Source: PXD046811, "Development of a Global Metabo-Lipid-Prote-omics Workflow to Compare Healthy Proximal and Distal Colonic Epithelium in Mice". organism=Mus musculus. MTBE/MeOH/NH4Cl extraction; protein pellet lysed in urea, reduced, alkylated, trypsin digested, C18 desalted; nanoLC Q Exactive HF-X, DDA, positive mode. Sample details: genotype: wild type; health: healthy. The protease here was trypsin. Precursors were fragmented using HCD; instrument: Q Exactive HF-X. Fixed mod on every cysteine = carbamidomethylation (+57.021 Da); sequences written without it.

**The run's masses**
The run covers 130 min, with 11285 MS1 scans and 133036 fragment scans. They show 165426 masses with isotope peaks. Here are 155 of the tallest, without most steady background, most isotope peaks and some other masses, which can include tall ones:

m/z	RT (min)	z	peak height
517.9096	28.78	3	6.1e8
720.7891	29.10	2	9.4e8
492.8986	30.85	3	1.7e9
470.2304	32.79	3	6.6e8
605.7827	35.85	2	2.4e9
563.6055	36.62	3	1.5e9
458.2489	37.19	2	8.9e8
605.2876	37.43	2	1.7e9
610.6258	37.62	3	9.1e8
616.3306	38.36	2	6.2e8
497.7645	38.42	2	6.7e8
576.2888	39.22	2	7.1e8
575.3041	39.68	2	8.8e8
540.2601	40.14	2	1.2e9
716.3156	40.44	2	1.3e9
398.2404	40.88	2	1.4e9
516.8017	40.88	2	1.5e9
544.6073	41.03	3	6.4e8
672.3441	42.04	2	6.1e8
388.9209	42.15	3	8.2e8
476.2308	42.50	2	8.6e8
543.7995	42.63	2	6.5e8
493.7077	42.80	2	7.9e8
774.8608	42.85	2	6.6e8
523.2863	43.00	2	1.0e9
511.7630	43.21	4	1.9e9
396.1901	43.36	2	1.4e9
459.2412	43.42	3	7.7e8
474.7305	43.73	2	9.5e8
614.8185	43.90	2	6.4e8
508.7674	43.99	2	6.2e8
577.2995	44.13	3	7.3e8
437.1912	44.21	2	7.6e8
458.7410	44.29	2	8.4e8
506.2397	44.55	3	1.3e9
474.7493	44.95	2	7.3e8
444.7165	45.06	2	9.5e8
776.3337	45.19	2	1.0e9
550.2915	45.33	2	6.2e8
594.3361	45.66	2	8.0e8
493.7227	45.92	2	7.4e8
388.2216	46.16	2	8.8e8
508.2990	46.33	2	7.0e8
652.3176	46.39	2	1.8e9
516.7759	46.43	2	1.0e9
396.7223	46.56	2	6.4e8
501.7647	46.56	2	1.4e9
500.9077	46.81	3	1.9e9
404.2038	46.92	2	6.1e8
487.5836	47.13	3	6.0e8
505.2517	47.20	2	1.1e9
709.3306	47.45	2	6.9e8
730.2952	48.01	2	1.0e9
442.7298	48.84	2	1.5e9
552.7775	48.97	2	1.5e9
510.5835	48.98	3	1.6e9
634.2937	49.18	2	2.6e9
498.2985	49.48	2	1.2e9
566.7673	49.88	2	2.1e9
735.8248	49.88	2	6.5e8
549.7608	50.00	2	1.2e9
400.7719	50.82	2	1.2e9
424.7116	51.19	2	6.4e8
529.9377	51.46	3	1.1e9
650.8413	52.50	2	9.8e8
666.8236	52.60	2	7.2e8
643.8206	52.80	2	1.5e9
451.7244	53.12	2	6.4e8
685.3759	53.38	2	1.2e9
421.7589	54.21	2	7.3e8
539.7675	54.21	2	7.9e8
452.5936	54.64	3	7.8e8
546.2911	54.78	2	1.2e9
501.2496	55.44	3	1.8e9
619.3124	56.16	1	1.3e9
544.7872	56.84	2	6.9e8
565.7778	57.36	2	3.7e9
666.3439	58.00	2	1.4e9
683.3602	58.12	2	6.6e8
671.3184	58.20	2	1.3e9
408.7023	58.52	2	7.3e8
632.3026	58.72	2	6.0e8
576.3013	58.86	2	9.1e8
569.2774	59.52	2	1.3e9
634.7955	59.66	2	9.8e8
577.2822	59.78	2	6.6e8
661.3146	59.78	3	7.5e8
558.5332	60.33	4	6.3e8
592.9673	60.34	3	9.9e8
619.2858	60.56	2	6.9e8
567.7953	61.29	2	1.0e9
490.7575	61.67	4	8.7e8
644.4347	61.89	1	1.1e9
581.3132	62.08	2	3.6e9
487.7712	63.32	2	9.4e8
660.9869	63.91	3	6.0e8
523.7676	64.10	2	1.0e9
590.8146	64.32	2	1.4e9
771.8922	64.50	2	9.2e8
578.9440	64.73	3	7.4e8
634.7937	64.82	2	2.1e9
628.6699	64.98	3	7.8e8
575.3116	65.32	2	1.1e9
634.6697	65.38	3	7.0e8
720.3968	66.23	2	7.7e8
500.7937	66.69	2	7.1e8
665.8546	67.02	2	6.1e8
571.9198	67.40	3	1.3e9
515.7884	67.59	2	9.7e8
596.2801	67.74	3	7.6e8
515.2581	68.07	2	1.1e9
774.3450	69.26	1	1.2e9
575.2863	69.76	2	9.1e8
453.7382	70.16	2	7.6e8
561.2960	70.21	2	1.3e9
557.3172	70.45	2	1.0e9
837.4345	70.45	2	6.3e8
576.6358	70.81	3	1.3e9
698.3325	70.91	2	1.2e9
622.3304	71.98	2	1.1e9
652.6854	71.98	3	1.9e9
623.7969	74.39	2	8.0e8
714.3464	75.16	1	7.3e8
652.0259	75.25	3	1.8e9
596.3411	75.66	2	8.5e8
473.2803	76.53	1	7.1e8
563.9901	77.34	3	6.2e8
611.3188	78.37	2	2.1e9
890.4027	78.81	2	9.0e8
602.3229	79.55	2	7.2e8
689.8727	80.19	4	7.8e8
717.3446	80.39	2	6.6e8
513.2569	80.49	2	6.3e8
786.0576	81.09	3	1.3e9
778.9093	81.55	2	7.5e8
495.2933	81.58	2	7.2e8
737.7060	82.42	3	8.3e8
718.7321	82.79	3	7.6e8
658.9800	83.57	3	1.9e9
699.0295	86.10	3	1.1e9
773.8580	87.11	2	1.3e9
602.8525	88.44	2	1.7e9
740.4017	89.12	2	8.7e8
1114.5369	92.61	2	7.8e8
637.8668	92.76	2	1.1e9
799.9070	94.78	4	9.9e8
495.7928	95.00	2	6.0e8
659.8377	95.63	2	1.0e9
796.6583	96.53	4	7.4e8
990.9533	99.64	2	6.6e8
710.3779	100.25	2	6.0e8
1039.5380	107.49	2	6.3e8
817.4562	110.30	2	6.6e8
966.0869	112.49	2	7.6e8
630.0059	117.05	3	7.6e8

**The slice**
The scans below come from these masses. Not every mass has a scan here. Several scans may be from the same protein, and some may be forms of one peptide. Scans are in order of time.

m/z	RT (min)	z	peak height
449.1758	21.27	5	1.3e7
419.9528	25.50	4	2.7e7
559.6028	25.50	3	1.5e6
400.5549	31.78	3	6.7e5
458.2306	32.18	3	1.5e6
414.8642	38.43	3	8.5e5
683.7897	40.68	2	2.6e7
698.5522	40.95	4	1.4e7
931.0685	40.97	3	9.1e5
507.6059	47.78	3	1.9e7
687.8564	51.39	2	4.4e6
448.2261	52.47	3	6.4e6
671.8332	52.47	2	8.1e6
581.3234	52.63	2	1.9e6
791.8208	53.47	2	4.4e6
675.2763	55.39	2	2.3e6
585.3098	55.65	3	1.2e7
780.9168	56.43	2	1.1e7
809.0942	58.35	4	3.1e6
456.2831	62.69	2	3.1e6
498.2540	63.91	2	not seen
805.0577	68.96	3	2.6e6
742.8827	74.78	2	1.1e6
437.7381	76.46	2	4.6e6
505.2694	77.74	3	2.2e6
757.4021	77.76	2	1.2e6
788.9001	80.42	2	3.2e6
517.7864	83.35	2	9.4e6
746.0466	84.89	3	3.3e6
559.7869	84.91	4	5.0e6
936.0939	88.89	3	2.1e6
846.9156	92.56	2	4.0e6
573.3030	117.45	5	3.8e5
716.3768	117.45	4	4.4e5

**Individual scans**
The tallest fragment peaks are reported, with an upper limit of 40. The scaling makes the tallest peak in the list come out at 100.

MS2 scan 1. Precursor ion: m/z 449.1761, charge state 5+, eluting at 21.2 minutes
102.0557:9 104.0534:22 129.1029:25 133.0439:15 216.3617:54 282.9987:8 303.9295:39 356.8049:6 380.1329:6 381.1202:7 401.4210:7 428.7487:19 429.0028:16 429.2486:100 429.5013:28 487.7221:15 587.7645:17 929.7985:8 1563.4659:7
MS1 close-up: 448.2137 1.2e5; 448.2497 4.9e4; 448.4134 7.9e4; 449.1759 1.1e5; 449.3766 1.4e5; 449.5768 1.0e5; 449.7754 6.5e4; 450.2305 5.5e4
Ions assigned: 129.1029 -> y1-H2O, 104.0534 -> Imm-M, 587.7645 -> y10++, 487.7221 -> y8++, 133.0439 -> Imm-C(cam), 102.0557 -> Imm-E
Likeliest peptide: MCKDEDECAEGKHDCTEK
Confidence: 60%
Runners-up: something unlisted (40%)

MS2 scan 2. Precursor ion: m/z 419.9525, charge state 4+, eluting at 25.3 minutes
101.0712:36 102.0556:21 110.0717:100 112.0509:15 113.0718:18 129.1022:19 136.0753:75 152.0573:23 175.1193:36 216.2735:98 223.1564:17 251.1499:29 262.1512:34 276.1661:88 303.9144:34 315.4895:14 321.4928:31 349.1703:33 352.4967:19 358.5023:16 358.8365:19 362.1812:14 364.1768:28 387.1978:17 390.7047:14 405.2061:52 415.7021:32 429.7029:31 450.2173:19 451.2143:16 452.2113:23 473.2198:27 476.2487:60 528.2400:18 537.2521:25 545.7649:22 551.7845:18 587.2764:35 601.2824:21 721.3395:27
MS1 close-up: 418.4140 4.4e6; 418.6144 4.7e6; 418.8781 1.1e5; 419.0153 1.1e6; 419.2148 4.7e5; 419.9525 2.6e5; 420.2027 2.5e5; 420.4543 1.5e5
Ions assigned: 110.0717 -> Imm-H, 276.1661 -> y2, 476.2487 -> y4, 405.2061 -> y3, 175.1193 -> y1, 101.0712 -> Imm-Q, 587.2764 -> y5-NH3, 415.7021 -> p-NH3++++, 429.7029 -> b7++, 251.1499 -> b2, 721.3395 -> b6, 473.2198 -> b8++, 537.2521 -> b9++, 601.2824 -> b10++, 102.0556 -> Imm-E, 358.8365 -> b9+++ iso1, 528.2400 -> b9-H2O++, 223.1564 -> a2, 387.1978 -> y3-H2O, 358.5023 -> b9+++, 362.1812 -> b3-H2O
Likeliest peptide: HLEGHFHSQQAETR
Confidence: 99%

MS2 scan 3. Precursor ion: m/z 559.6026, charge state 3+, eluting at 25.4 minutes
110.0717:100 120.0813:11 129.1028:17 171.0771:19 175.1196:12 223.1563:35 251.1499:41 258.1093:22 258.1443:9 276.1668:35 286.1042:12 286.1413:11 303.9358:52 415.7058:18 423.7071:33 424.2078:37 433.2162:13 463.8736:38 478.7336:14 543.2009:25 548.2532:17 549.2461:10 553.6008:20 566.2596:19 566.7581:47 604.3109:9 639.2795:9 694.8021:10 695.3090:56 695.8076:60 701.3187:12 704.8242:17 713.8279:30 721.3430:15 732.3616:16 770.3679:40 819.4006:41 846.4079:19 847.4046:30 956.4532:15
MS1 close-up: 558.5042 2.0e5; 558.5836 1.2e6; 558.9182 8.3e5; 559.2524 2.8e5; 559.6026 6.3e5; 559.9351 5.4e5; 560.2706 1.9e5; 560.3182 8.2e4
Same neutral mass as scan 2, at another charge and at about the same time. The peaks in common include that scan's b2, b6, y1 and y2.
Ions assigned: 110.0717 -> Imm-H, 251.1499 -> b2, 819.4006 -> y7, 770.3679 -> y13++, 276.1668 -> y2, 223.1563 -> a2, 713.8279 -> y12++, 553.6008 -> p-H2O+++, 704.8242 -> y12-H2O++, 732.3616 -> y6, 721.3430 -> b6, 956.4532 -> y8, 478.7336 -> y8++, 701.3187 -> b12++, 175.1196 -> y1, 120.0813 -> Imm-F, 604.3109 -> y5
Likeliest peptide: HLEGHFHSQQAETR
Confidence: 99%

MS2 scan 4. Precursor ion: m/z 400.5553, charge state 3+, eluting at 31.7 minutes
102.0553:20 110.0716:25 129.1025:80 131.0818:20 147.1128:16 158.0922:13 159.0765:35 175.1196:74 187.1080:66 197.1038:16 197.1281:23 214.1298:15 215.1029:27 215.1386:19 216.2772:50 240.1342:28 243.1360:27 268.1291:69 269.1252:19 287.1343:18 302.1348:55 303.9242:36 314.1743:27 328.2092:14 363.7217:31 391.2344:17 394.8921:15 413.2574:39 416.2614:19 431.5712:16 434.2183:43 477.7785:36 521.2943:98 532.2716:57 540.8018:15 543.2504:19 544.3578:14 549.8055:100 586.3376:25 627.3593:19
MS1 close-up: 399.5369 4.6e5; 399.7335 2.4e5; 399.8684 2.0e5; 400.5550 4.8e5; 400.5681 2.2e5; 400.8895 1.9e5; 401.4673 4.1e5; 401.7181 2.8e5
Ions assigned: 549.8055 -> y11++, 521.2943 -> y10++, 175.1196 -> y1, 413.2574 -> y8++, 477.7785 -> y9++, 159.0765 -> b2, 363.7217 -> y7++, 131.0818 -> a2, 102.0553 -> Imm-E, 540.8018 -> y11-H2O++, 158.0922 -> y1-NH3
Likeliest peptide: TGSEVIGR(+14.02)GGPR
Confidence: 80%
Runners-up: something unlisted (20%)

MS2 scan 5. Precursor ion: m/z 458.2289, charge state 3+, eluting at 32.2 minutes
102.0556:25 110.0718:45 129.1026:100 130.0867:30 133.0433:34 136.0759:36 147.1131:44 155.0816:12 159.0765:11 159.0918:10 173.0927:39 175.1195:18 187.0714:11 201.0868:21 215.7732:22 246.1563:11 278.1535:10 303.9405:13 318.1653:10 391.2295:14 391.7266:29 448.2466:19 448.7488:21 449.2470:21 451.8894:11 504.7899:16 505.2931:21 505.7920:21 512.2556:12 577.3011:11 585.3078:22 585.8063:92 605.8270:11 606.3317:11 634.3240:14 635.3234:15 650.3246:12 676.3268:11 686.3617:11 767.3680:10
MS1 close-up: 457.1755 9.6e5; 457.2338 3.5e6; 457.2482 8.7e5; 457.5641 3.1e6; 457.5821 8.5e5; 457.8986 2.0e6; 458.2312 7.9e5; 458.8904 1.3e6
Ions assigned: 129.1026 -> y1-H2O, 585.8063 -> y10++, 147.1131 -> y1, 173.0927 -> a2, 130.0867 -> y1-NH3, 102.0556 -> Imm-E, 201.0868 -> b2, 650.3246 -> y11++, 451.8894 -> p-NH3+++, 767.3680 -> b7
Likeliest peptide: AEQQGRPDDNLK at M+2
Confidence: 75%
Runners-up: something unlisted (25%)

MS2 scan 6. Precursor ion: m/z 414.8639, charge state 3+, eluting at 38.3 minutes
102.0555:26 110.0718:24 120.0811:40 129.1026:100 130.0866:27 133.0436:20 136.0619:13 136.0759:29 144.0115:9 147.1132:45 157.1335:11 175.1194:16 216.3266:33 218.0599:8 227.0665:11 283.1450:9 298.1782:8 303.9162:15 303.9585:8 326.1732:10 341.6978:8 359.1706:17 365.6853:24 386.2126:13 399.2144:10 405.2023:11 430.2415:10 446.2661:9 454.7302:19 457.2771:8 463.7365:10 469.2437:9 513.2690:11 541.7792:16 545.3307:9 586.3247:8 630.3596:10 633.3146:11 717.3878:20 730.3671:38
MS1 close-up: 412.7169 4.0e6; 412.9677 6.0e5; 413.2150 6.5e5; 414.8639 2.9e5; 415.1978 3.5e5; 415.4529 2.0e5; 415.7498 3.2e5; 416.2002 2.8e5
Ions assigned: 129.1026 -> y1-H2O, 147.1132 -> y1, 130.0866 -> y1-NH3, 102.0555 -> Imm-E, 110.0718 -> Imm-H, 133.0436 -> a1, 454.7302 -> y8-H2O++, 541.7792 -> y10++, 513.2690 -> y9++, 463.7365 -> y8++, 399.2144 -> y7++, 545.3307 -> y5, 446.2661 -> y4, 341.6978 -> y6++, 218.0599 -> b2
Likeliest peptide: CGVEDHVEAVK
Confidence: 99%

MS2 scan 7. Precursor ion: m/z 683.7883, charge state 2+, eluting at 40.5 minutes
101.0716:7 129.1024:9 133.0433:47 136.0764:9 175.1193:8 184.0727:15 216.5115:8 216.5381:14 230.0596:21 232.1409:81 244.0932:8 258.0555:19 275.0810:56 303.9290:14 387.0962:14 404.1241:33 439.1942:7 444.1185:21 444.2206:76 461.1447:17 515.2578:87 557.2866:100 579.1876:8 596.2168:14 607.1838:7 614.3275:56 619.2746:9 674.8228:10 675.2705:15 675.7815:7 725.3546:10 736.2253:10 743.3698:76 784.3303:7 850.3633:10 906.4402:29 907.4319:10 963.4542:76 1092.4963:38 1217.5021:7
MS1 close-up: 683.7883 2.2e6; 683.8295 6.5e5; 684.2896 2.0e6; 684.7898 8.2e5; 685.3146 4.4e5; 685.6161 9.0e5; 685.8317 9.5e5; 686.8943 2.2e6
Ions assigned: 515.2578 -> y5, 232.1409 -> y2, 743.3698 -> y7, 444.2206 -> y4, 963.4542 -> y9, 614.3275 -> y6, 275.0810 -> b2, 133.0433 -> a1, 1092.4963 -> y10, 404.1241 -> b3, 906.4402 -> y8, 444.1185 -> b4-NH3, 258.0555 -> b2-NH3, 461.1447 -> b4, 675.2705 -> p-NH3++, 387.0962 -> b3-NH3, 736.2253 -> b6-NH3, 725.3546 -> y7-H2O, 136.0764 -> Imm-Y, 175.1193 -> y1, 244.0932 -> int. NE, 607.1838 -> b5-NH3
Likeliest peptide: CNEGYEVAPDGR
Confidence: 99%

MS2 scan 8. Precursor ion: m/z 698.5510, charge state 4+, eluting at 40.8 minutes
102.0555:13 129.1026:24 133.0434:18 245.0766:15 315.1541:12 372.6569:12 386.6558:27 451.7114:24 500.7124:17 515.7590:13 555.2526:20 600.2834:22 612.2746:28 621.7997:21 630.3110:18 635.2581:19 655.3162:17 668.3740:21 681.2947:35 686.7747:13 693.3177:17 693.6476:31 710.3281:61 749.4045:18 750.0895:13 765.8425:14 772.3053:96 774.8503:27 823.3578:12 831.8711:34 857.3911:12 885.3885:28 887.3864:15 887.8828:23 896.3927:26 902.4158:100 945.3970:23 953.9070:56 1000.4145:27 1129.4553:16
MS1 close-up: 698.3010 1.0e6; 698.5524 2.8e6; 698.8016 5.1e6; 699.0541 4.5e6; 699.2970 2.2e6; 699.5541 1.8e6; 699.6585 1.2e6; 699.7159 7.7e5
Ions assigned: 902.4158 -> y8, 772.3053 -> b7, 710.3281 -> y12++, 953.9070 -> y16++, 831.8711 -> y14++, 612.2746 -> b6, 885.3885 -> b8, 774.8503 -> y13++, 1000.4145 -> b9, 386.6558 -> b7++, 896.3927 -> y15++, 451.7114 -> y8++, 887.8828 -> y15-NH3++, 945.3970 -> b16++, 621.7997 -> y11-NH3++, 555.2526 -> b5, 635.2581 -> y5, 133.0434 -> Imm-C(cam), 630.3110 -> y11++, 500.7124 -> b9++, 1129.4553 -> b10, 887.3864 -> y15-H2O++, 245.0766 -> int. DE, 765.8425 -> y13-H2O++, 515.7590 -> y9++, 686.7747 -> b12++, 102.0555 -> Imm-E, 823.3578 -> y14-NH3++, 857.3911 -> a8
Likeliest peptide: RPDGEGCIDENECQTKPGICENGR
Confidence: 99%

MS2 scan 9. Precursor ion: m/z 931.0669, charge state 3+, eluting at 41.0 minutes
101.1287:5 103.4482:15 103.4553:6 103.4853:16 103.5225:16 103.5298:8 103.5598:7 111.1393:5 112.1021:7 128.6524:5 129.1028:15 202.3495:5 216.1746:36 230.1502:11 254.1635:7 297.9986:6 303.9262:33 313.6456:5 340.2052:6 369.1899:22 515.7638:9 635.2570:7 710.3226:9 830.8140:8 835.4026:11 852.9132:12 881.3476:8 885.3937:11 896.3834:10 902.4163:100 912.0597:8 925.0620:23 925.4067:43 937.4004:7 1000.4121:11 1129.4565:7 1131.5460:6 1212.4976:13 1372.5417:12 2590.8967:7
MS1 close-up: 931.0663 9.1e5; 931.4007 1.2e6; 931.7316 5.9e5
Same neutral mass as scan 8, in a different charge state and at about the same time. The peaks in common include scan 8's b8, b9, b10, y5, y8, y9++, y12++ and y15++.
Ions assigned: 902.4163 -> y8, 925.4067 -> p-NH3+++, 925.0620 -> p-H2O+++, 369.1899 -> b3, 1372.5417 -> b12, 885.3937 -> b8, 230.1502 -> int. TK, 1000.4121 -> b9, 896.3834 -> y15++, 710.3226 -> y12++, 515.7638 -> y9++, 881.3476 -> b15++, 830.8140 -> b14++, 635.2570 -> y5, 1129.4565 -> b10, 254.1635 -> b2, 1131.5460 -> y10
Likeliest peptide: RPDGEGCIDENECQTKPGICENGR
Confidence: 90%

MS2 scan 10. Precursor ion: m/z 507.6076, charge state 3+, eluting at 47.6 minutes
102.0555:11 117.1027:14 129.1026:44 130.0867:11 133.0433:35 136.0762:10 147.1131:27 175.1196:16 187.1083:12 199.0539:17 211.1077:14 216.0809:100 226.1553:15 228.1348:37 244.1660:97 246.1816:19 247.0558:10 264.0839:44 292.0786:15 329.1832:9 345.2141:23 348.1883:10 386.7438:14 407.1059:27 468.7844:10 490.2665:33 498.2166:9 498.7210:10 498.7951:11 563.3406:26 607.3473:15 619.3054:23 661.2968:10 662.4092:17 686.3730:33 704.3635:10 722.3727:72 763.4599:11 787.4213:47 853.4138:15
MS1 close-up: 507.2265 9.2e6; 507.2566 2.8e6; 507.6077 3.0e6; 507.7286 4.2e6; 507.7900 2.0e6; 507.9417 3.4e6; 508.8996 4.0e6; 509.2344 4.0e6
Ions assigned: 129.1026 -> y1-H2O, 133.0433 -> Imm-C(cam), 147.1131 -> y1, 563.3406 -> y5, 662.4092 -> y6, 763.4599 -> y7, 130.0867 -> y1-NH3, 661.2968 -> b6
Likeliest peptide: ACKVDSPTVTTTLK
Confidence: 90%
Another precursor seems to contribute: CMDVYTPK/2 at m/z 507.23, with 244.1660 -> y2, 292.0786 -> b2, 345.2141 -> y3, 407.1059 -> b3, 607.3473 -> y5, 722.3727 -> y6, 853.4138 -> y7

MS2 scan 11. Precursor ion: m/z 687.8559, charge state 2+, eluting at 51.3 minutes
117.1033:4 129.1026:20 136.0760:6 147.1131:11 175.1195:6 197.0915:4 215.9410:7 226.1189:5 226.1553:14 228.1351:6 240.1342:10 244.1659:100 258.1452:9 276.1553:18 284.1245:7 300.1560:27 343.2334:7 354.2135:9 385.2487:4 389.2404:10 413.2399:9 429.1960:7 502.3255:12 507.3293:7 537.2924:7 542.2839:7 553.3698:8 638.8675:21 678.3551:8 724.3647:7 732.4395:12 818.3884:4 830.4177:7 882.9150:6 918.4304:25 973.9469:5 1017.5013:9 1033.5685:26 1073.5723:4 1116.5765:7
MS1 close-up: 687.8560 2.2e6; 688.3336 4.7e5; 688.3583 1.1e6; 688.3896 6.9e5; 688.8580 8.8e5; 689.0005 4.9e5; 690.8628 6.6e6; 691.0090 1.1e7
Ions assigned: 129.1026 -> y1-H2O, 276.1553 -> y2, 147.1131 -> y1, 389.2404 -> y3, 258.1452 -> y2-H2O
Likeliest peptide: QMVQLQEELEK
Confidence: 90%

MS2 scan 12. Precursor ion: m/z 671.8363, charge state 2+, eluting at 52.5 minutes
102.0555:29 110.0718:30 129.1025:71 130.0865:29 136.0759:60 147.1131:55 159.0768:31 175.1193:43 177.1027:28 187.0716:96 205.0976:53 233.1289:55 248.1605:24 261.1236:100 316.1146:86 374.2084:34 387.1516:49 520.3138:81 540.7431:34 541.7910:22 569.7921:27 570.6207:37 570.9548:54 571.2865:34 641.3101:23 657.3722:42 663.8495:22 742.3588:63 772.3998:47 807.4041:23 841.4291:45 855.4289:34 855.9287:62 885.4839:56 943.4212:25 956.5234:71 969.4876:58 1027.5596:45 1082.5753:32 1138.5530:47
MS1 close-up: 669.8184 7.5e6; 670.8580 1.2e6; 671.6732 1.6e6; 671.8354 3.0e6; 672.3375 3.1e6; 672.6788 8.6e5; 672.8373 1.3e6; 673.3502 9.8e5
Ions assigned: 261.1236 -> int. PY, 187.0716 -> b2, 316.1146 -> b3, 520.3138 -> y4, 129.1025 -> y1-H2O, 956.5234 -> y8, 136.0759 -> Imm-Y, 885.4839 -> y7, 147.1131 -> y1, 233.1289 -> int. PY-CO, 387.1516 -> b4, 772.3998 -> y6, 1027.5596 -> y9, 657.3722 -> y5, 374.2084 -> int. PYL, 159.0768 -> a2, 110.0718 -> Imm-H, 102.0555 -> Imm-E, 130.0865 -> y1-NH3
Likeliest peptide: ADEAALDHPYLK
Confidence: 99%

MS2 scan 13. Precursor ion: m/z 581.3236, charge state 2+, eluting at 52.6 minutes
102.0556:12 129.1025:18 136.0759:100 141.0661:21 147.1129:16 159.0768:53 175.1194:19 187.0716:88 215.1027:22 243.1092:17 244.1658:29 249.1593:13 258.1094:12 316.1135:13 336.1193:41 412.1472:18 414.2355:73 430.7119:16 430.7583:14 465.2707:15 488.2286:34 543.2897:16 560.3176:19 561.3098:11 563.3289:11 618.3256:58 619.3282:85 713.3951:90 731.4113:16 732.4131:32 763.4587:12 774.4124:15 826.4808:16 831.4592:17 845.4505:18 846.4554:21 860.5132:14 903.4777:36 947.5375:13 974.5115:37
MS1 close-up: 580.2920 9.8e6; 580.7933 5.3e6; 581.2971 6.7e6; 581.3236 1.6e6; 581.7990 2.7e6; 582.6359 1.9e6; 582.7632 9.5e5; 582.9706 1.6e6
Ions assigned: 215.1027 -> b2, 129.1025 -> y1-H2O, 147.1129 -> y1, 465.2707 -> y9-H2O++, 430.7583 -> y8++, 860.5132 -> y8, 947.5375 -> y9, 763.4587 -> y7
Likeliest peptide: VDSPTVTTTLK
Confidence: 90%
Another precursor seems to contribute: GDYIGLQGNPK/2 at m/z 581.30, with 244.1658 -> y2, 336.1193 -> b3, 543.2897 -> y5, 713.3951 -> y7, 826.4808 -> y8

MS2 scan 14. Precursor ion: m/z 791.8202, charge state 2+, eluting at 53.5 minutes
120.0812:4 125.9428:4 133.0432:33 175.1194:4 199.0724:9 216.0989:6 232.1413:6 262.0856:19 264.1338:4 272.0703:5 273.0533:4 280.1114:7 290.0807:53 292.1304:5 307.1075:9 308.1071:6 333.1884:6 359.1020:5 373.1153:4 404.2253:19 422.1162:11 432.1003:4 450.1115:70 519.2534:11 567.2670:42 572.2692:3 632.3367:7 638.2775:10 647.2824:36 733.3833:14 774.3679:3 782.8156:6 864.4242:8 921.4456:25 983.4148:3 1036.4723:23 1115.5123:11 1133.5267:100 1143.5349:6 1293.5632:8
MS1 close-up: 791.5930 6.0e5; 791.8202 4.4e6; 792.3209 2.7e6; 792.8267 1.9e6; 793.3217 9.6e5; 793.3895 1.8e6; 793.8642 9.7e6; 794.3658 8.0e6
Ions assigned: 1133.5267 -> y11, 450.1115 -> b3, 290.0807 -> b2, 567.2670 -> y11++, 647.2824 -> y12++, 133.0432 -> a1, 921.4456 -> y9, 1036.4723 -> y10, 262.0856 -> a2, 404.2253 -> y4, 733.3833 -> y7, 422.1162 -> a3, 1115.5123 -> y11-H2O, 519.2534 -> y5, 638.2775 -> y12-H2O++, 1293.5632 -> y12, 864.4242 -> y8, 632.3367 -> y6, 333.1884 -> y3, 782.8156 -> p-H2O++, 232.1413 -> y2, 272.0703 -> b2-H2O, 432.1003 -> b3-H2O, 175.1194 -> y1, 373.1153 -> int. CPN(+0.98)
Likeliest peptide: CECPN(+0.98)GMTLDATGR
Confidence: 99%

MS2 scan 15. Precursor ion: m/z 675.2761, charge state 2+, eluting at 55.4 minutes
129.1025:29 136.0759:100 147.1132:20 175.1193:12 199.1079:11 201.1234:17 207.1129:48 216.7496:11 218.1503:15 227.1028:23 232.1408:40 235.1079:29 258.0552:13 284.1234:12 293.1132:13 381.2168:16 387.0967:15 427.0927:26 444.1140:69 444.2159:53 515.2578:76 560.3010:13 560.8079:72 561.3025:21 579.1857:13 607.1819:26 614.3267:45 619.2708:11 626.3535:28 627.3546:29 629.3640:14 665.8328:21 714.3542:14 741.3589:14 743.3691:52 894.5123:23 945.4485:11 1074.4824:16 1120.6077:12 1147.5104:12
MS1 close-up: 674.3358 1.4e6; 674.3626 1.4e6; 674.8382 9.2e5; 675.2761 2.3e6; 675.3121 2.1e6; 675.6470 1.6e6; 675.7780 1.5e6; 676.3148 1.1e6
Compared with scan 7, the neutral mass is about 17.02 Da lighter. The peaks in common include scan 7's y1, y2, y4, y5, y6 and y7. Moved by the same mass: that scan's b2 to 258.0552, b3 to 387.0967, b4 to 444.1140.
Ions assigned: 136.0759 -> Imm-Y, 515.2578 -> y5, 444.1140 -> b4, 444.2159 -> y4, 743.3691 -> y7, 614.3267 -> y6, 232.1408 -> y2, 427.0927 -> b4-NH3, 607.1819 -> b5, 1074.4824 -> y10-H2O, 387.0967 -> b3, 293.1132 -> int. YE, 258.0552 -> b2, 579.1857 -> a5, 175.1193 -> y1, 284.1234 -> int. APD, 945.4485 -> y9-H2O
Likeliest peptide: CN(-17.03)EGYEVAPDGR
Confidence: 75%
Runners-up: something unlisted (25%)

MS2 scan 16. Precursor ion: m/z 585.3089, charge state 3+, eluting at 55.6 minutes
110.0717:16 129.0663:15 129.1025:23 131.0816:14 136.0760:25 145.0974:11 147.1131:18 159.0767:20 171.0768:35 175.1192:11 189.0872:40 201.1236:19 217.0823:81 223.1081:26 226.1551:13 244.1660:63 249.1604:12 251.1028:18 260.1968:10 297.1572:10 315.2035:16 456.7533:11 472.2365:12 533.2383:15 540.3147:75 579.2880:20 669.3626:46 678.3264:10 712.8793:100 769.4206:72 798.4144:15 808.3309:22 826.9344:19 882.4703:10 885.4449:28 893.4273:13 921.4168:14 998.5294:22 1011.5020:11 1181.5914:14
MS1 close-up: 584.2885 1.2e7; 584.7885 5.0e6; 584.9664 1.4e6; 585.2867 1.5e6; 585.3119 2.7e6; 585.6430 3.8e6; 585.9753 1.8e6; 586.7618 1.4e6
Ions assigned: 712.8793 -> y13++, 217.0823 -> b2, 540.3147 -> y5, 769.4206 -> y14++, 244.1660 -> y2, 669.3626 -> y12++, 189.0872 -> a2, 129.1025 -> y1-H2O, 201.1236 -> int. LS, 826.9344 -> y15++, 147.1131 -> y1, 315.2035 -> y3, 226.1551 -> y2-H2O, 297.1572 -> int. PQA
Likeliest peptide: TDLSGQELVRDPQAPK
Confidence: 99%

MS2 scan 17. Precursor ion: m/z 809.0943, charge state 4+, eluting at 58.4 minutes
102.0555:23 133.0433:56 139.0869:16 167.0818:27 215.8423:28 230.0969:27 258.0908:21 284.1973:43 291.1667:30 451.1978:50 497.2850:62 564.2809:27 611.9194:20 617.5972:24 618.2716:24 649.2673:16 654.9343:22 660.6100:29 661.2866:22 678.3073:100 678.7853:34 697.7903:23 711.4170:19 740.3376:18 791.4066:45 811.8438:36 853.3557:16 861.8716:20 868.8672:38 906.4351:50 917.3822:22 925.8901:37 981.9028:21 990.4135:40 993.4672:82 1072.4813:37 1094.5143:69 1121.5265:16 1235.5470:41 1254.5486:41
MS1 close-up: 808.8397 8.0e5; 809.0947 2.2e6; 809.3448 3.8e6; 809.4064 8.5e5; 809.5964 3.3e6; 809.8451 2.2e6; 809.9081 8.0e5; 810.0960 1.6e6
Ions assigned: 993.4672 -> y9, 1094.5143 -> y10, 133.0433 -> a1, 906.4351 -> y8, 451.1978 -> y4, 791.4066 -> y7, 1254.5486 -> y11, 990.4135 -> b17++, 868.8672 -> b15++, 925.8901 -> b16++, 811.8438 -> b14++, 291.1667 -> y3, 660.6100 -> b17+++, 564.2809 -> y5, 230.0969 -> a2, 617.5972 -> b16+++, 102.0555 -> Imm-E, 697.7903 -> b12++, 917.3822 -> b16-NH3++, 258.0908 -> b2, 981.9028 -> b17-NH3++
Likeliest peptide: CPPGFTQHHTACIDNNECTSDINLCGSK
Confidence: 90%

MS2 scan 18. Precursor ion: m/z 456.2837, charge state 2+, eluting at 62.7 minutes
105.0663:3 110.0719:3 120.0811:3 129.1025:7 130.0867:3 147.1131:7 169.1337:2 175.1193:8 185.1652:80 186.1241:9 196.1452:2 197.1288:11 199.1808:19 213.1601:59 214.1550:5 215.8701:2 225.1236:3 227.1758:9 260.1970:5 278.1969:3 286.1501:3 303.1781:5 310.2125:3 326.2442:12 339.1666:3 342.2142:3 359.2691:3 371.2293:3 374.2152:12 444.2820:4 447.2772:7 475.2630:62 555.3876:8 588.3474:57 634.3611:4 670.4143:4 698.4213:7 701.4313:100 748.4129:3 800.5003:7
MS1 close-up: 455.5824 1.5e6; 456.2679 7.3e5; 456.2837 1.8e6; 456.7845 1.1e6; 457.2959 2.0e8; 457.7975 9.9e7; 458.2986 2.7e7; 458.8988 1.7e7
Ions assigned: 555.3876 -> y5, 147.1131 -> y1, 447.2772 -> p-H2O++, 129.1025 -> y1-H2O, 260.1970 -> y2, 214.1550 -> a2, 670.4143 -> y6, 634.3611 -> b6-H2O, 130.0867 -> y1-NH3, 278.1969 -> y5++, 225.1236 -> b2-NH3, 339.1666 -> b3-H2O, 359.2691 -> y3
Likeliest peptide: QIDPVVLK
Confidence: 90%

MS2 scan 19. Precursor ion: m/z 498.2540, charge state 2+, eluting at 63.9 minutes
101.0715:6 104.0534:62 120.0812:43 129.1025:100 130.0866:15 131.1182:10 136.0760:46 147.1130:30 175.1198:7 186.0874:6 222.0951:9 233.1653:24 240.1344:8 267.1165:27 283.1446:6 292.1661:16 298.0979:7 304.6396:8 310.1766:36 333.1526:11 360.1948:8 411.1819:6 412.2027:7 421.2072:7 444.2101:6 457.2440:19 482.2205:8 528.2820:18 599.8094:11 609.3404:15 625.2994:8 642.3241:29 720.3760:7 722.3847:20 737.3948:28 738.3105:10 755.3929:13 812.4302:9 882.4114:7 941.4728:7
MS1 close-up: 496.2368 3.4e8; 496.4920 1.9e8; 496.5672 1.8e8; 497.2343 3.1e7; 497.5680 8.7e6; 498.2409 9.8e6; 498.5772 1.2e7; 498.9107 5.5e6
Ions assigned: 136.0760 -> Imm-Y, 722.3847 -> y6, 175.1198 -> y1, 882.4114 -> y7
Likeliest peptide: LCGLDYVR
Confidence: 80%
Runners-up: EKAIDEYK (5%); something unlisted (15%)
More than one peptide fits the precursor and some of the fragments.
Another precursor seems to contribute: MYKEEGLNAFYK/3 at m/z 498.24, with 147.1130 -> y1, 310.1766 -> y2, 457.2440 -> y3, 528.2820 -> y4, 642.3241 -> y5, 738.3105 -> b6, 812.4302 -> y7, 941.4728 -> y8

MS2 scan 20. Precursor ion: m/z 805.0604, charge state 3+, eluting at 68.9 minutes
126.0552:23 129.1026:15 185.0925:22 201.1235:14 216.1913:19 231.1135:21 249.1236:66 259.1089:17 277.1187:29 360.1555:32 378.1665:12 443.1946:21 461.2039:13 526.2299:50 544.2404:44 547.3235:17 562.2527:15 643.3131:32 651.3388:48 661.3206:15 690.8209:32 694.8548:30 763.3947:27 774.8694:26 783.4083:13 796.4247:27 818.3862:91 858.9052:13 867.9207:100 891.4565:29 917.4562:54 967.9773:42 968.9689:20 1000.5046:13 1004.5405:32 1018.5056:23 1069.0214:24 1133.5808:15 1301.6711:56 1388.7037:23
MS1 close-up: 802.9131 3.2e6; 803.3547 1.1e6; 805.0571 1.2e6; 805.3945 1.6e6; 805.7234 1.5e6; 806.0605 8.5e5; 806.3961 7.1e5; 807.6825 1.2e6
Ions assigned: 867.9207 -> y17++, 818.3862 -> y16++, 249.1236 -> a2, 1301.6711 -> y13, 917.4562 -> y18++, 651.3388 -> y13++, 967.9773 -> y19++, 1004.5405 -> y10, 360.1555 -> b3-H2O, 694.8548 -> y14++, 277.1187 -> b2, 891.4565 -> y9, 763.3947 -> y8, 774.8694 -> y15++, 1069.0214 -> y21++, 1388.7037 -> y14, 1018.5056 -> y20++, 185.0925 -> int. SP, 259.1089 -> b2-H2O, 547.3235 -> y6, 1133.5808 -> y11, 129.1026 -> y1-H2O, 661.3206 -> b6-H2O, 562.2527 -> b5-H2O, 201.1235 -> int. TV, 461.2039 -> b4-H2O, 378.1665 -> b3
Likeliest peptide: EFTTTVVSCSPAELQTDASGGKK
Confidence: 99%

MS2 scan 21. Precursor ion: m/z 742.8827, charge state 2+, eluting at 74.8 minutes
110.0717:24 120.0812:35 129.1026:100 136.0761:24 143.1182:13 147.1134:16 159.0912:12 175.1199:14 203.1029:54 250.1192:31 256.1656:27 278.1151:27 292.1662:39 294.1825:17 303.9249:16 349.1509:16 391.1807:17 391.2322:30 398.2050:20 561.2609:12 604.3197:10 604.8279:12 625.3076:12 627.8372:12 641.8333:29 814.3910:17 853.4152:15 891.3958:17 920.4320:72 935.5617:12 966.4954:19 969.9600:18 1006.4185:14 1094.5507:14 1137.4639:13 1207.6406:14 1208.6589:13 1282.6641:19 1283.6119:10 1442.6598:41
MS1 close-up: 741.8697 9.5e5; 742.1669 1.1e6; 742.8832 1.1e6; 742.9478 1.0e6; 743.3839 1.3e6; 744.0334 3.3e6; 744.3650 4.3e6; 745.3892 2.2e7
Ions assigned: 203.1029 -> y2, 250.1192 -> a2, 641.8333 -> b10++, 278.1151 -> b2, 110.0717 -> Imm-H, 136.0761 -> Imm-Y, 1282.6641 -> b10, 966.4954 -> y8, 853.4152 -> y7, 1207.6406 -> y10, 1094.5507 -> y9, 625.3076 -> y5, 604.3197 -> y10++
Likeliest peptide: NYLQLLDRHEPS
Confidence: 99%

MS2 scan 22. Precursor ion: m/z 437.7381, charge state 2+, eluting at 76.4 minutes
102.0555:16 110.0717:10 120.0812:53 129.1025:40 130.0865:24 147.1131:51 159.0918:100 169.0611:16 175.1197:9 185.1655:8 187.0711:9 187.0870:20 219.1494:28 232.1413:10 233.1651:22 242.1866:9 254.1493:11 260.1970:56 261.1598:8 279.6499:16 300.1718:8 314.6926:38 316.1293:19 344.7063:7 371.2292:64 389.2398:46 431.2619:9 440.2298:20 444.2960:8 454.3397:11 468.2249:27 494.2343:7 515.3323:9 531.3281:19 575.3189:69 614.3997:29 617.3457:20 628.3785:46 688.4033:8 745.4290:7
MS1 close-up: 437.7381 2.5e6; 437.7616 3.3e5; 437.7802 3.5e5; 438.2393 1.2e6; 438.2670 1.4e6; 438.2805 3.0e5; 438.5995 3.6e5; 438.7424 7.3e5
Ions assigned: 159.0918 -> Imm-W, 575.3189 -> y4, 371.2292 -> y3-H2O, 260.1970 -> y2, 147.1131 -> y1, 389.2398 -> y3, 129.1025 -> y1-H2O, 468.2249 -> b4-H2O, 130.0865 -> y1-NH3, 316.1293 -> int. WE, 102.0555 -> a1, 169.0611 -> b2-H2O, 279.6499 -> y4-NH3++, 187.0711 -> b2, 242.1866 -> y2-H2O, 688.4033 -> y5, 300.1718 -> int. LW, 344.7063 -> y5++, 745.4290 -> y6
Likeliest peptide: EGLWELK
Confidence: 99%

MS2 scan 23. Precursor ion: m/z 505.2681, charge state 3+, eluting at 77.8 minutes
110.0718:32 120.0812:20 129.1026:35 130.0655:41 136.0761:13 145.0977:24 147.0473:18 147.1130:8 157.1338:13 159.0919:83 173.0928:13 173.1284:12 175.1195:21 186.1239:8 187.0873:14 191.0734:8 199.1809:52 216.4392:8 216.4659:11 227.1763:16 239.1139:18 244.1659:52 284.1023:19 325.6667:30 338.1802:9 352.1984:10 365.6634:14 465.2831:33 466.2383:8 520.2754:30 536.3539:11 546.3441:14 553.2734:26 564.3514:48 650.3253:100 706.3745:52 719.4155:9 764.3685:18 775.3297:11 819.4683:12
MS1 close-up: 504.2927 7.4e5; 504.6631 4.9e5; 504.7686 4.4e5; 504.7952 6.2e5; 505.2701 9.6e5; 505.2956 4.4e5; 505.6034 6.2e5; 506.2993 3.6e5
Ions assigned: 650.3253 -> y5, 159.0919 -> Imm-W, 199.1809 -> int. LL-CO, 564.3514 -> b5, 465.2831 -> b4, 110.0718 -> Imm-H, 325.6667 -> y5++, 553.2734 -> y4, 175.1195 -> y1, 764.3685 -> y6, 239.1139 -> b2, 227.1763 -> int. LL, 546.3441 -> b5-H2O, 136.0761 -> Imm-Y, 536.3539 -> a5, 352.1984 -> b3, 338.1802 -> y2, 466.2383 -> y3
Likeliest peptide: HTLLVWNPSQYR
Confidence: 99%

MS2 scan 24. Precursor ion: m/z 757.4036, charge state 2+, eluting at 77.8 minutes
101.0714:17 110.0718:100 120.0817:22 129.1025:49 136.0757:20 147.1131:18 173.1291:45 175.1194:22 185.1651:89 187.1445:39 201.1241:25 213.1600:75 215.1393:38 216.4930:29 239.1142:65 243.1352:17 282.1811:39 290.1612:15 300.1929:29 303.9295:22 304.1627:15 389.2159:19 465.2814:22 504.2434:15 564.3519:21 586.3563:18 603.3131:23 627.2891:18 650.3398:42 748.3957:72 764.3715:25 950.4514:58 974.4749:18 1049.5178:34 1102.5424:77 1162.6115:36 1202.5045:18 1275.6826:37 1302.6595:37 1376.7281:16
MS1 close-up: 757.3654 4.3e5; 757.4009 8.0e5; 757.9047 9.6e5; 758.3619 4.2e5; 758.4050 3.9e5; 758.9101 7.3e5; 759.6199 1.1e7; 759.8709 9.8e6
Same neutral mass as scan 23, in a different charge state and at about the same time. Shared peaks include scan 23's b2, b4, b5, y1 and y6.
Ions assigned: 110.0718 -> Imm-H, 748.3957 -> p-H2O++, 239.1142 -> b2, 950.4514 -> y7, 1275.6826 -> y10, 1162.6115 -> y9, 1049.5178 -> y8, 764.3715 -> y6, 175.1194 -> y1, 465.2814 -> b4, 564.3519 -> b5, 136.0757 -> Imm-Y, 101.0714 -> Imm-Q, 1376.7281 -> y11
Likeliest peptide: HTLLVWNPSQYR
Confidence: 99%
Another precursor seems to contribute: LVSIGAEEIVDGNAK/2 at m/z 757.91, with 147.1131 -> y1, 213.1600 -> b2, 300.1929 -> b3, 389.2159 -> y4, 504.2434 -> y5, 603.3131 -> y6, 974.4749 -> y9, 1102.5424 -> y11, 1302.6595 -> y13

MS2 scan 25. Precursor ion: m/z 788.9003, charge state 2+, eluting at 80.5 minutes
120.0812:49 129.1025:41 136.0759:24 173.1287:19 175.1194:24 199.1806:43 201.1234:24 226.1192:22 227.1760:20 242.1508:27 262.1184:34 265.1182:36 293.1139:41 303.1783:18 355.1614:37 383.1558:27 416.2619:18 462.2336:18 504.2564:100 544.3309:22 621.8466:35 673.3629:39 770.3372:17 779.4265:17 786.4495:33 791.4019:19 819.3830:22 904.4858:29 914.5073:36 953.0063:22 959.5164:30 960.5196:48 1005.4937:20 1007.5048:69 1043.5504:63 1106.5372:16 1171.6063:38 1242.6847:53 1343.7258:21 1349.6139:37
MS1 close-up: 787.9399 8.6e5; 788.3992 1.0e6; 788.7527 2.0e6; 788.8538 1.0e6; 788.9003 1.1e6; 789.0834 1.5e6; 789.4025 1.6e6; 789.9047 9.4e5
Ions assigned: 1043.5504 -> y8, 293.1139 -> b2, 673.3629 -> y5, 1171.6063 -> y9, 265.1182 -> a2, 914.5073 -> y7, 786.4495 -> y6, 175.1194 -> y1, 136.0759 -> Imm-Y, 416.2619 -> y3, 303.1783 -> y2
Likeliest peptide: EYLQEQLEQLQR
Confidence: 99%
Another precursor seems to contribute: LSGSNPYTTVTPQIINSKWEK/3 at m/z 788.41, with 201.1234 -> b2, 462.2336 -> y3, 791.4019 -> y6, 904.4858 -> y7, 1242.6847 -> y10, 1343.7258 -> y11

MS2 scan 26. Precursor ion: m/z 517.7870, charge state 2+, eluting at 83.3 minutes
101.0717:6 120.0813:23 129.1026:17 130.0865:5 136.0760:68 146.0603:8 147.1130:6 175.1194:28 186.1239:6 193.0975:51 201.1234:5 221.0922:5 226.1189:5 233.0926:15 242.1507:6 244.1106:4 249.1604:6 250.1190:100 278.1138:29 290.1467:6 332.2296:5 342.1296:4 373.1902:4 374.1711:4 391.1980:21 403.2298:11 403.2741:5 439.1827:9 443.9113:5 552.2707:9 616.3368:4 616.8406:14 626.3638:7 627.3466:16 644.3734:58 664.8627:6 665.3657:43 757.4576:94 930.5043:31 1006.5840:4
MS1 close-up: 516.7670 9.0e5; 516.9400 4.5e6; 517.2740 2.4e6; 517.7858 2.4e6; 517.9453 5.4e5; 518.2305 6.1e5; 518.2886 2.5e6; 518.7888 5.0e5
Relative to scan 21, the neutral mass is about 450.19 Da lighter. The peaks in common include scan 21's b2. Shifted by that mass: that scan's y5 to 175.1194 (y1 here), y7 to 403.2298 (y3 here), y9 to 644.3734 (y5 here), y10 to 757.4576 (y6 here).
Ions assigned: 250.1190 -> a2, 757.4576 -> y6, 136.0760 -> Imm-Y, 644.3734 -> y5, 278.1138 -> b2, 175.1194 -> y1, 391.1980 -> b3, 627.3466 -> y5-NH3, 403.2298 -> y3, 626.3638 -> y5-H2O, 101.0717 -> Imm-Q, 290.1467 -> y2, 242.1507 -> int. LQ, 373.1902 -> b3-H2O, 374.1711 -> b3-NH3
Likeliest peptide: NYLQLLDR
Confidence: 99%

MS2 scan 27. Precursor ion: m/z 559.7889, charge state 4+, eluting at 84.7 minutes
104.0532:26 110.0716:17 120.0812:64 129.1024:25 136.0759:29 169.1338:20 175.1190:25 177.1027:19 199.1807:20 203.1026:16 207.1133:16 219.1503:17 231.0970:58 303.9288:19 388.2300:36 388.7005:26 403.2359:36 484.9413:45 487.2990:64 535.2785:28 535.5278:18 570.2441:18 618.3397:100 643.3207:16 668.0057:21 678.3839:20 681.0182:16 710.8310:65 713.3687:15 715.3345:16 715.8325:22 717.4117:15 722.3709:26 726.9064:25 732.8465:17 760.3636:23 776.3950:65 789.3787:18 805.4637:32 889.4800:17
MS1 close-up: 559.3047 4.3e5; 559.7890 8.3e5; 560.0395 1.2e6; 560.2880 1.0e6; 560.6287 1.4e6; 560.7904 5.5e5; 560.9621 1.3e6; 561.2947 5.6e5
Ions assigned: 618.3397 -> y5, 710.8310 -> b11++, 120.0812 -> Imm-F, 487.2990 -> y4, 388.2300 -> y3, 136.0759 -> Imm-Y, 104.0532 -> Imm-M, 175.1190 -> y1, 760.3636 -> b12++, 570.2441 -> int. PEVED, 110.0716 -> Imm-H, 717.4117 -> y6
Likeliest peptide: FYQHKFPEVEDVVMVNVR
Confidence: 90%

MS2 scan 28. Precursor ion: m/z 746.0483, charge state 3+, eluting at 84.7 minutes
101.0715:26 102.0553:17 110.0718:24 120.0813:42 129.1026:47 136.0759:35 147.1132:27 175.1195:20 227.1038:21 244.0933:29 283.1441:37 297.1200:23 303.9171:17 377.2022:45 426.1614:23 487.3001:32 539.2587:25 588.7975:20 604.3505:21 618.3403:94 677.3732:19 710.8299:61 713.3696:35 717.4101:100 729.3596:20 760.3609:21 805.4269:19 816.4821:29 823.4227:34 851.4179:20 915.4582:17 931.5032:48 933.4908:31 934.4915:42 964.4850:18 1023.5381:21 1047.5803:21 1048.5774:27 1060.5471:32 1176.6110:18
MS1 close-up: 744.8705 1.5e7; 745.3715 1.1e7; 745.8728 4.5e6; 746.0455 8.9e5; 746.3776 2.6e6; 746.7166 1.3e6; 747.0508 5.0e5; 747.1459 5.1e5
The same neutral mass as scan 27, in a different charge state and at about the same time. The peaks in common include scan 27's b11++, b12++, y1, y4, y5 and y6.
Ions assigned: 717.4101 -> y6, 618.3403 -> y5, 710.8299 -> b11++, 931.5032 -> y8, 120.0813 -> Imm-F, 283.1441 -> a2, 136.0759 -> Imm-Y, 823.4227 -> a6, 1060.5471 -> y9, 487.3001 -> y4, 816.4821 -> y7, 101.0715 -> Imm-Q, 539.2587 -> b8++, 110.0718 -> Imm-H, 227.1038 -> int. PE, 760.3609 -> b12++, 588.7975 -> b9++, 851.4179 -> b6, 175.1195 -> y1, 102.0553 -> Imm-E
Likeliest peptide: FYQHKFPEVEDVVMVNVR
Confidence: 99%

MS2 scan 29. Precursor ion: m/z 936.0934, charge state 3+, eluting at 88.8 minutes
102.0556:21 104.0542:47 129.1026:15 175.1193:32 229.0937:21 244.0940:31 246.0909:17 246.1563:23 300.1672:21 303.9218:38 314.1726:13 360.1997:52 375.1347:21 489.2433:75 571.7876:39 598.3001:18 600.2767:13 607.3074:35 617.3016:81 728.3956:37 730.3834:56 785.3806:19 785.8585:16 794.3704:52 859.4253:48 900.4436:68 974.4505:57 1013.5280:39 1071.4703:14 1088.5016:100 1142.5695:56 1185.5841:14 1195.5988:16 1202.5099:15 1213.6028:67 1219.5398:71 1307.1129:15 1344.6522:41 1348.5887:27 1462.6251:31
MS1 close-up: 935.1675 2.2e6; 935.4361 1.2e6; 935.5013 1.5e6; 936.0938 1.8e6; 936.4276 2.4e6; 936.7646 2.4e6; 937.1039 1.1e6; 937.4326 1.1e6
Ions assigned: 1088.5016 -> y9, 617.3016 -> y5, 489.2433 -> y4, 1219.5398 -> y10, 900.4436 -> b8, 1213.6028 -> b11, 974.4505 -> y8, 730.3834 -> y6, 1142.5695 -> b10, 360.1997 -> y3, 794.3704 -> b14++, 859.4253 -> y7, 104.0542 -> Imm-M, 1344.6522 -> b12, 571.7876 -> b10++, 1013.5280 -> b9, 728.3956 -> b6, 607.3074 -> b11++, 175.1193 -> y1, 244.0940 -> int. NE, 1462.6251 -> y12, 1348.5887 -> y11, 246.1563 -> y2, 102.0556 -> a1, 375.1347 -> int. MNE, 598.3001 -> b11-H2O++, 246.0909 -> int. MN, 1195.5988 -> b11-H2O, 785.8585 -> b14-NH3++, 1202.5099 -> y10-NH3, 1071.4703 -> y9-NH3, 600.2767 -> y5-NH3, 314.1726 -> int. LEA
Likeliest peptide: ELRETVGDLEAMNEMNDELQENAR
Confidence: 99%

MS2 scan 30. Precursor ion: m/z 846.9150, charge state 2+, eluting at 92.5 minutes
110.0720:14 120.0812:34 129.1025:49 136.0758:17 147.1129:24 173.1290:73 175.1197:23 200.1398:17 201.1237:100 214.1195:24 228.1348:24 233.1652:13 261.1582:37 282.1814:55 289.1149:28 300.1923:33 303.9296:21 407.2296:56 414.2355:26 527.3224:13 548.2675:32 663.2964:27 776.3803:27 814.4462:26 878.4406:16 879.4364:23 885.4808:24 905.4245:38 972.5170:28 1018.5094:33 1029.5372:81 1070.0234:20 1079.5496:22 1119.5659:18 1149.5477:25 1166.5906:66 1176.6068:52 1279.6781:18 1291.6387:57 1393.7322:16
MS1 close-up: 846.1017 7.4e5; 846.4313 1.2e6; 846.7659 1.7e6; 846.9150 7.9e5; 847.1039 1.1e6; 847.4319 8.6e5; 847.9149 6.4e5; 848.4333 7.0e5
Ions assigned: 1029.5372 -> y9, 1291.6387 -> y11, 1176.6068 -> y10, 120.0812 -> Imm-F, 289.1149 -> b3, 972.5170 -> y8, 814.4462 -> y6, 885.4808 -> y7, 175.1197 -> y1, 136.0758 -> Imm-Y
Likeliest peptide: SSNLDFGSAYTYVIR
Confidence: 99%
Another precursor seems to contribute: LSVVDQEKVDKFMIELDGTENK/3 at m/z 846.43, with 147.1129 -> y1, 201.1237 -> b2, 261.1582 -> y2, 300.1923 -> b3, 548.2675 -> y5, 663.2964 -> y6, 776.3803 -> y7, 905.4245 -> y8, 1018.5094 -> y9, 1149.5477 -> y10

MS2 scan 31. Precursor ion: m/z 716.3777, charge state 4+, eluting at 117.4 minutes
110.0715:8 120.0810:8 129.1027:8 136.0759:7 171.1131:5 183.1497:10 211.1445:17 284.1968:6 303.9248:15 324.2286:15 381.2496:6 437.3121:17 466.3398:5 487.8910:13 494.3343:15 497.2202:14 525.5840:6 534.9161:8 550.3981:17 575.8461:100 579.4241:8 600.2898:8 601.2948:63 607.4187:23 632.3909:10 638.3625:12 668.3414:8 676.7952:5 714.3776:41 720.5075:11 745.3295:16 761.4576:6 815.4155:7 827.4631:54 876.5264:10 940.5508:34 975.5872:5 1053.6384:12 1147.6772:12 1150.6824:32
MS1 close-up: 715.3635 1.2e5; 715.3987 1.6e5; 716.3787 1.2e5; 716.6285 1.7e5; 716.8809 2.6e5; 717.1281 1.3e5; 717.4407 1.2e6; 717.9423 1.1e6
Ions assigned: 745.3295 -> b12++, 497.2202 -> b12+++, 1147.6772 -> y11, 876.5264 -> y8, 120.0810 -> Imm-F, 534.9161 -> b13+++, 129.1027 -> y1-H2O, 110.0715 -> Imm-H, 676.7952 -> b11++, 975.5872 -> y9
Likeliest peptide: RFDHMQQHSGQHLITAVADLLFGLK
Confidence: 90%

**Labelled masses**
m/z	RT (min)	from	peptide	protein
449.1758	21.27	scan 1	MCKDEDECAEGKHDCTEK (uncertain)	Fbn1, if the peptide is right
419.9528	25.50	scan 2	HLEGHFHSQQAETR	Insl5
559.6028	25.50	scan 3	HLEGHFHSQQAETR	Insl5
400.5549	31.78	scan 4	TGSEVIGR(+14.02)GGPR (uncertain)	Triobp, if the peptide is right
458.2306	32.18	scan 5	AEQQGRPDDNLK at M+2 (uncertain)	-
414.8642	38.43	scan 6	CGVEDHVEAVK	Aarsd1
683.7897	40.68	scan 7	CNEGYEVAPDGR	Fbn1
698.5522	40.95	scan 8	RPDGEGCIDENECQTKPGICENGR	Fbn1
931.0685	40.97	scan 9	RPDGEGCIDENECQTKPGICENGR	Fbn1
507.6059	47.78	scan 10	ACKVDSPTVTTTLK	Klc1
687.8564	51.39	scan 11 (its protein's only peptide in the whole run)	QMVQLQEELEK	Pcnt (rests on one peptide)
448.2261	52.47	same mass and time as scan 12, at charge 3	ADEAALDHPYLK	Commd3
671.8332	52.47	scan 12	ADEAALDHPYLK	Commd3
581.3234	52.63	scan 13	VDSPTVTTTLK	Klc1
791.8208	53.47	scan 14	CECPN(+0.98)GMTLDATGR	Fbn1
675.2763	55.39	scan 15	CN(-17.03)EGYEVAPDGR (uncertain)	Fbn1, if the peptide is right
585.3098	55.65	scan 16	TDLSGQELVRDPQAPK	Insl5
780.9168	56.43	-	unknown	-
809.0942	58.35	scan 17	CPPGFTQHHTACIDNNECTSDINLCGSK	Fbn1
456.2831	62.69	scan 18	QIDPVVLK	Commd3
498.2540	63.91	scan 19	LCGLDYVR (uncertain)	Insl5, if the peptide is right
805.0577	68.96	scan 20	EFTTTVVSCSPAELQTDASGGKK	Aarsd1
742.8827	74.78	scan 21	NYLQLLDRHEPS	Insl5
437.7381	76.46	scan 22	EGLWELK	Insl5
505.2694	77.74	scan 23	HTLLVWNPSQYR	Slc15a1
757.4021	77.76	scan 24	HTLLVWNPSQYR	Slc15a1
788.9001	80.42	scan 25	EYLQEQLEQLQR	Ikbkg
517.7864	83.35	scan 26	NYLQLLDR	Insl5
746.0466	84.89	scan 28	FYQHKFPEVEDVVMVNVR	Eif2s1
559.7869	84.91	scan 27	FYQHKFPEVEDVVMVNVR	Eif2s1
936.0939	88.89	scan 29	ELRETVGDLEAMNEMNDELQENAR	Dctn1
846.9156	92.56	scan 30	SSNLDFGSAYTYVIR	Slc15a1
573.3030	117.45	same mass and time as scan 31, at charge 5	RFDHMQQHSGQHLITAVADLLFGLK	Aarsd1
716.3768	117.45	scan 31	RFDHMQQHSGQHLITAVADLLFGLK	Aarsd1

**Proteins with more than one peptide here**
- Scans 2, 3, 16, 21, 22 and 26: 5 peptides of Insulin-like peptide INSL5 (Insl5, Q9WUG6). These scans cover residues 49-74 and 85-107 of its 135 residues. Scan 19 may belong here too.
- Scans 6, 20 and 31: 3 peptides of Alanyl-tRNA editing protein Aarsd1 (Aarsd1, Q3THG9). These scans cover residues 13-35, 102-126 and 266-276 of its 412 residues.
- Scans 7, 8, 9, 14 and 17: 4 peptides of Fibrillin-1 (Fbn1, Q61554). These scans cover residues 937-950, 1960-1971, 2285-2308 and 2513-2540 of its 2873 residues. Scans 1 and 15 may belong here too.
- Scans 10 and 13: 2 peptides of Kinesin light chain 1 (Klc1, O88447). These scans cover residues 454-467 of its 541 residues.
- Scans 12 and 18: 2 peptides of COMM domain-containing protein 3 (Commd3, Q63829). These scans cover residues 41-60 of its 195 residues.
- Scans 23, 24 and 30: 2 peptides of Solute carrier family 15 member 1 (Slc15a1, Q9JIP7). These scans cover residues 461-472 and 546-560 of its 709 residues.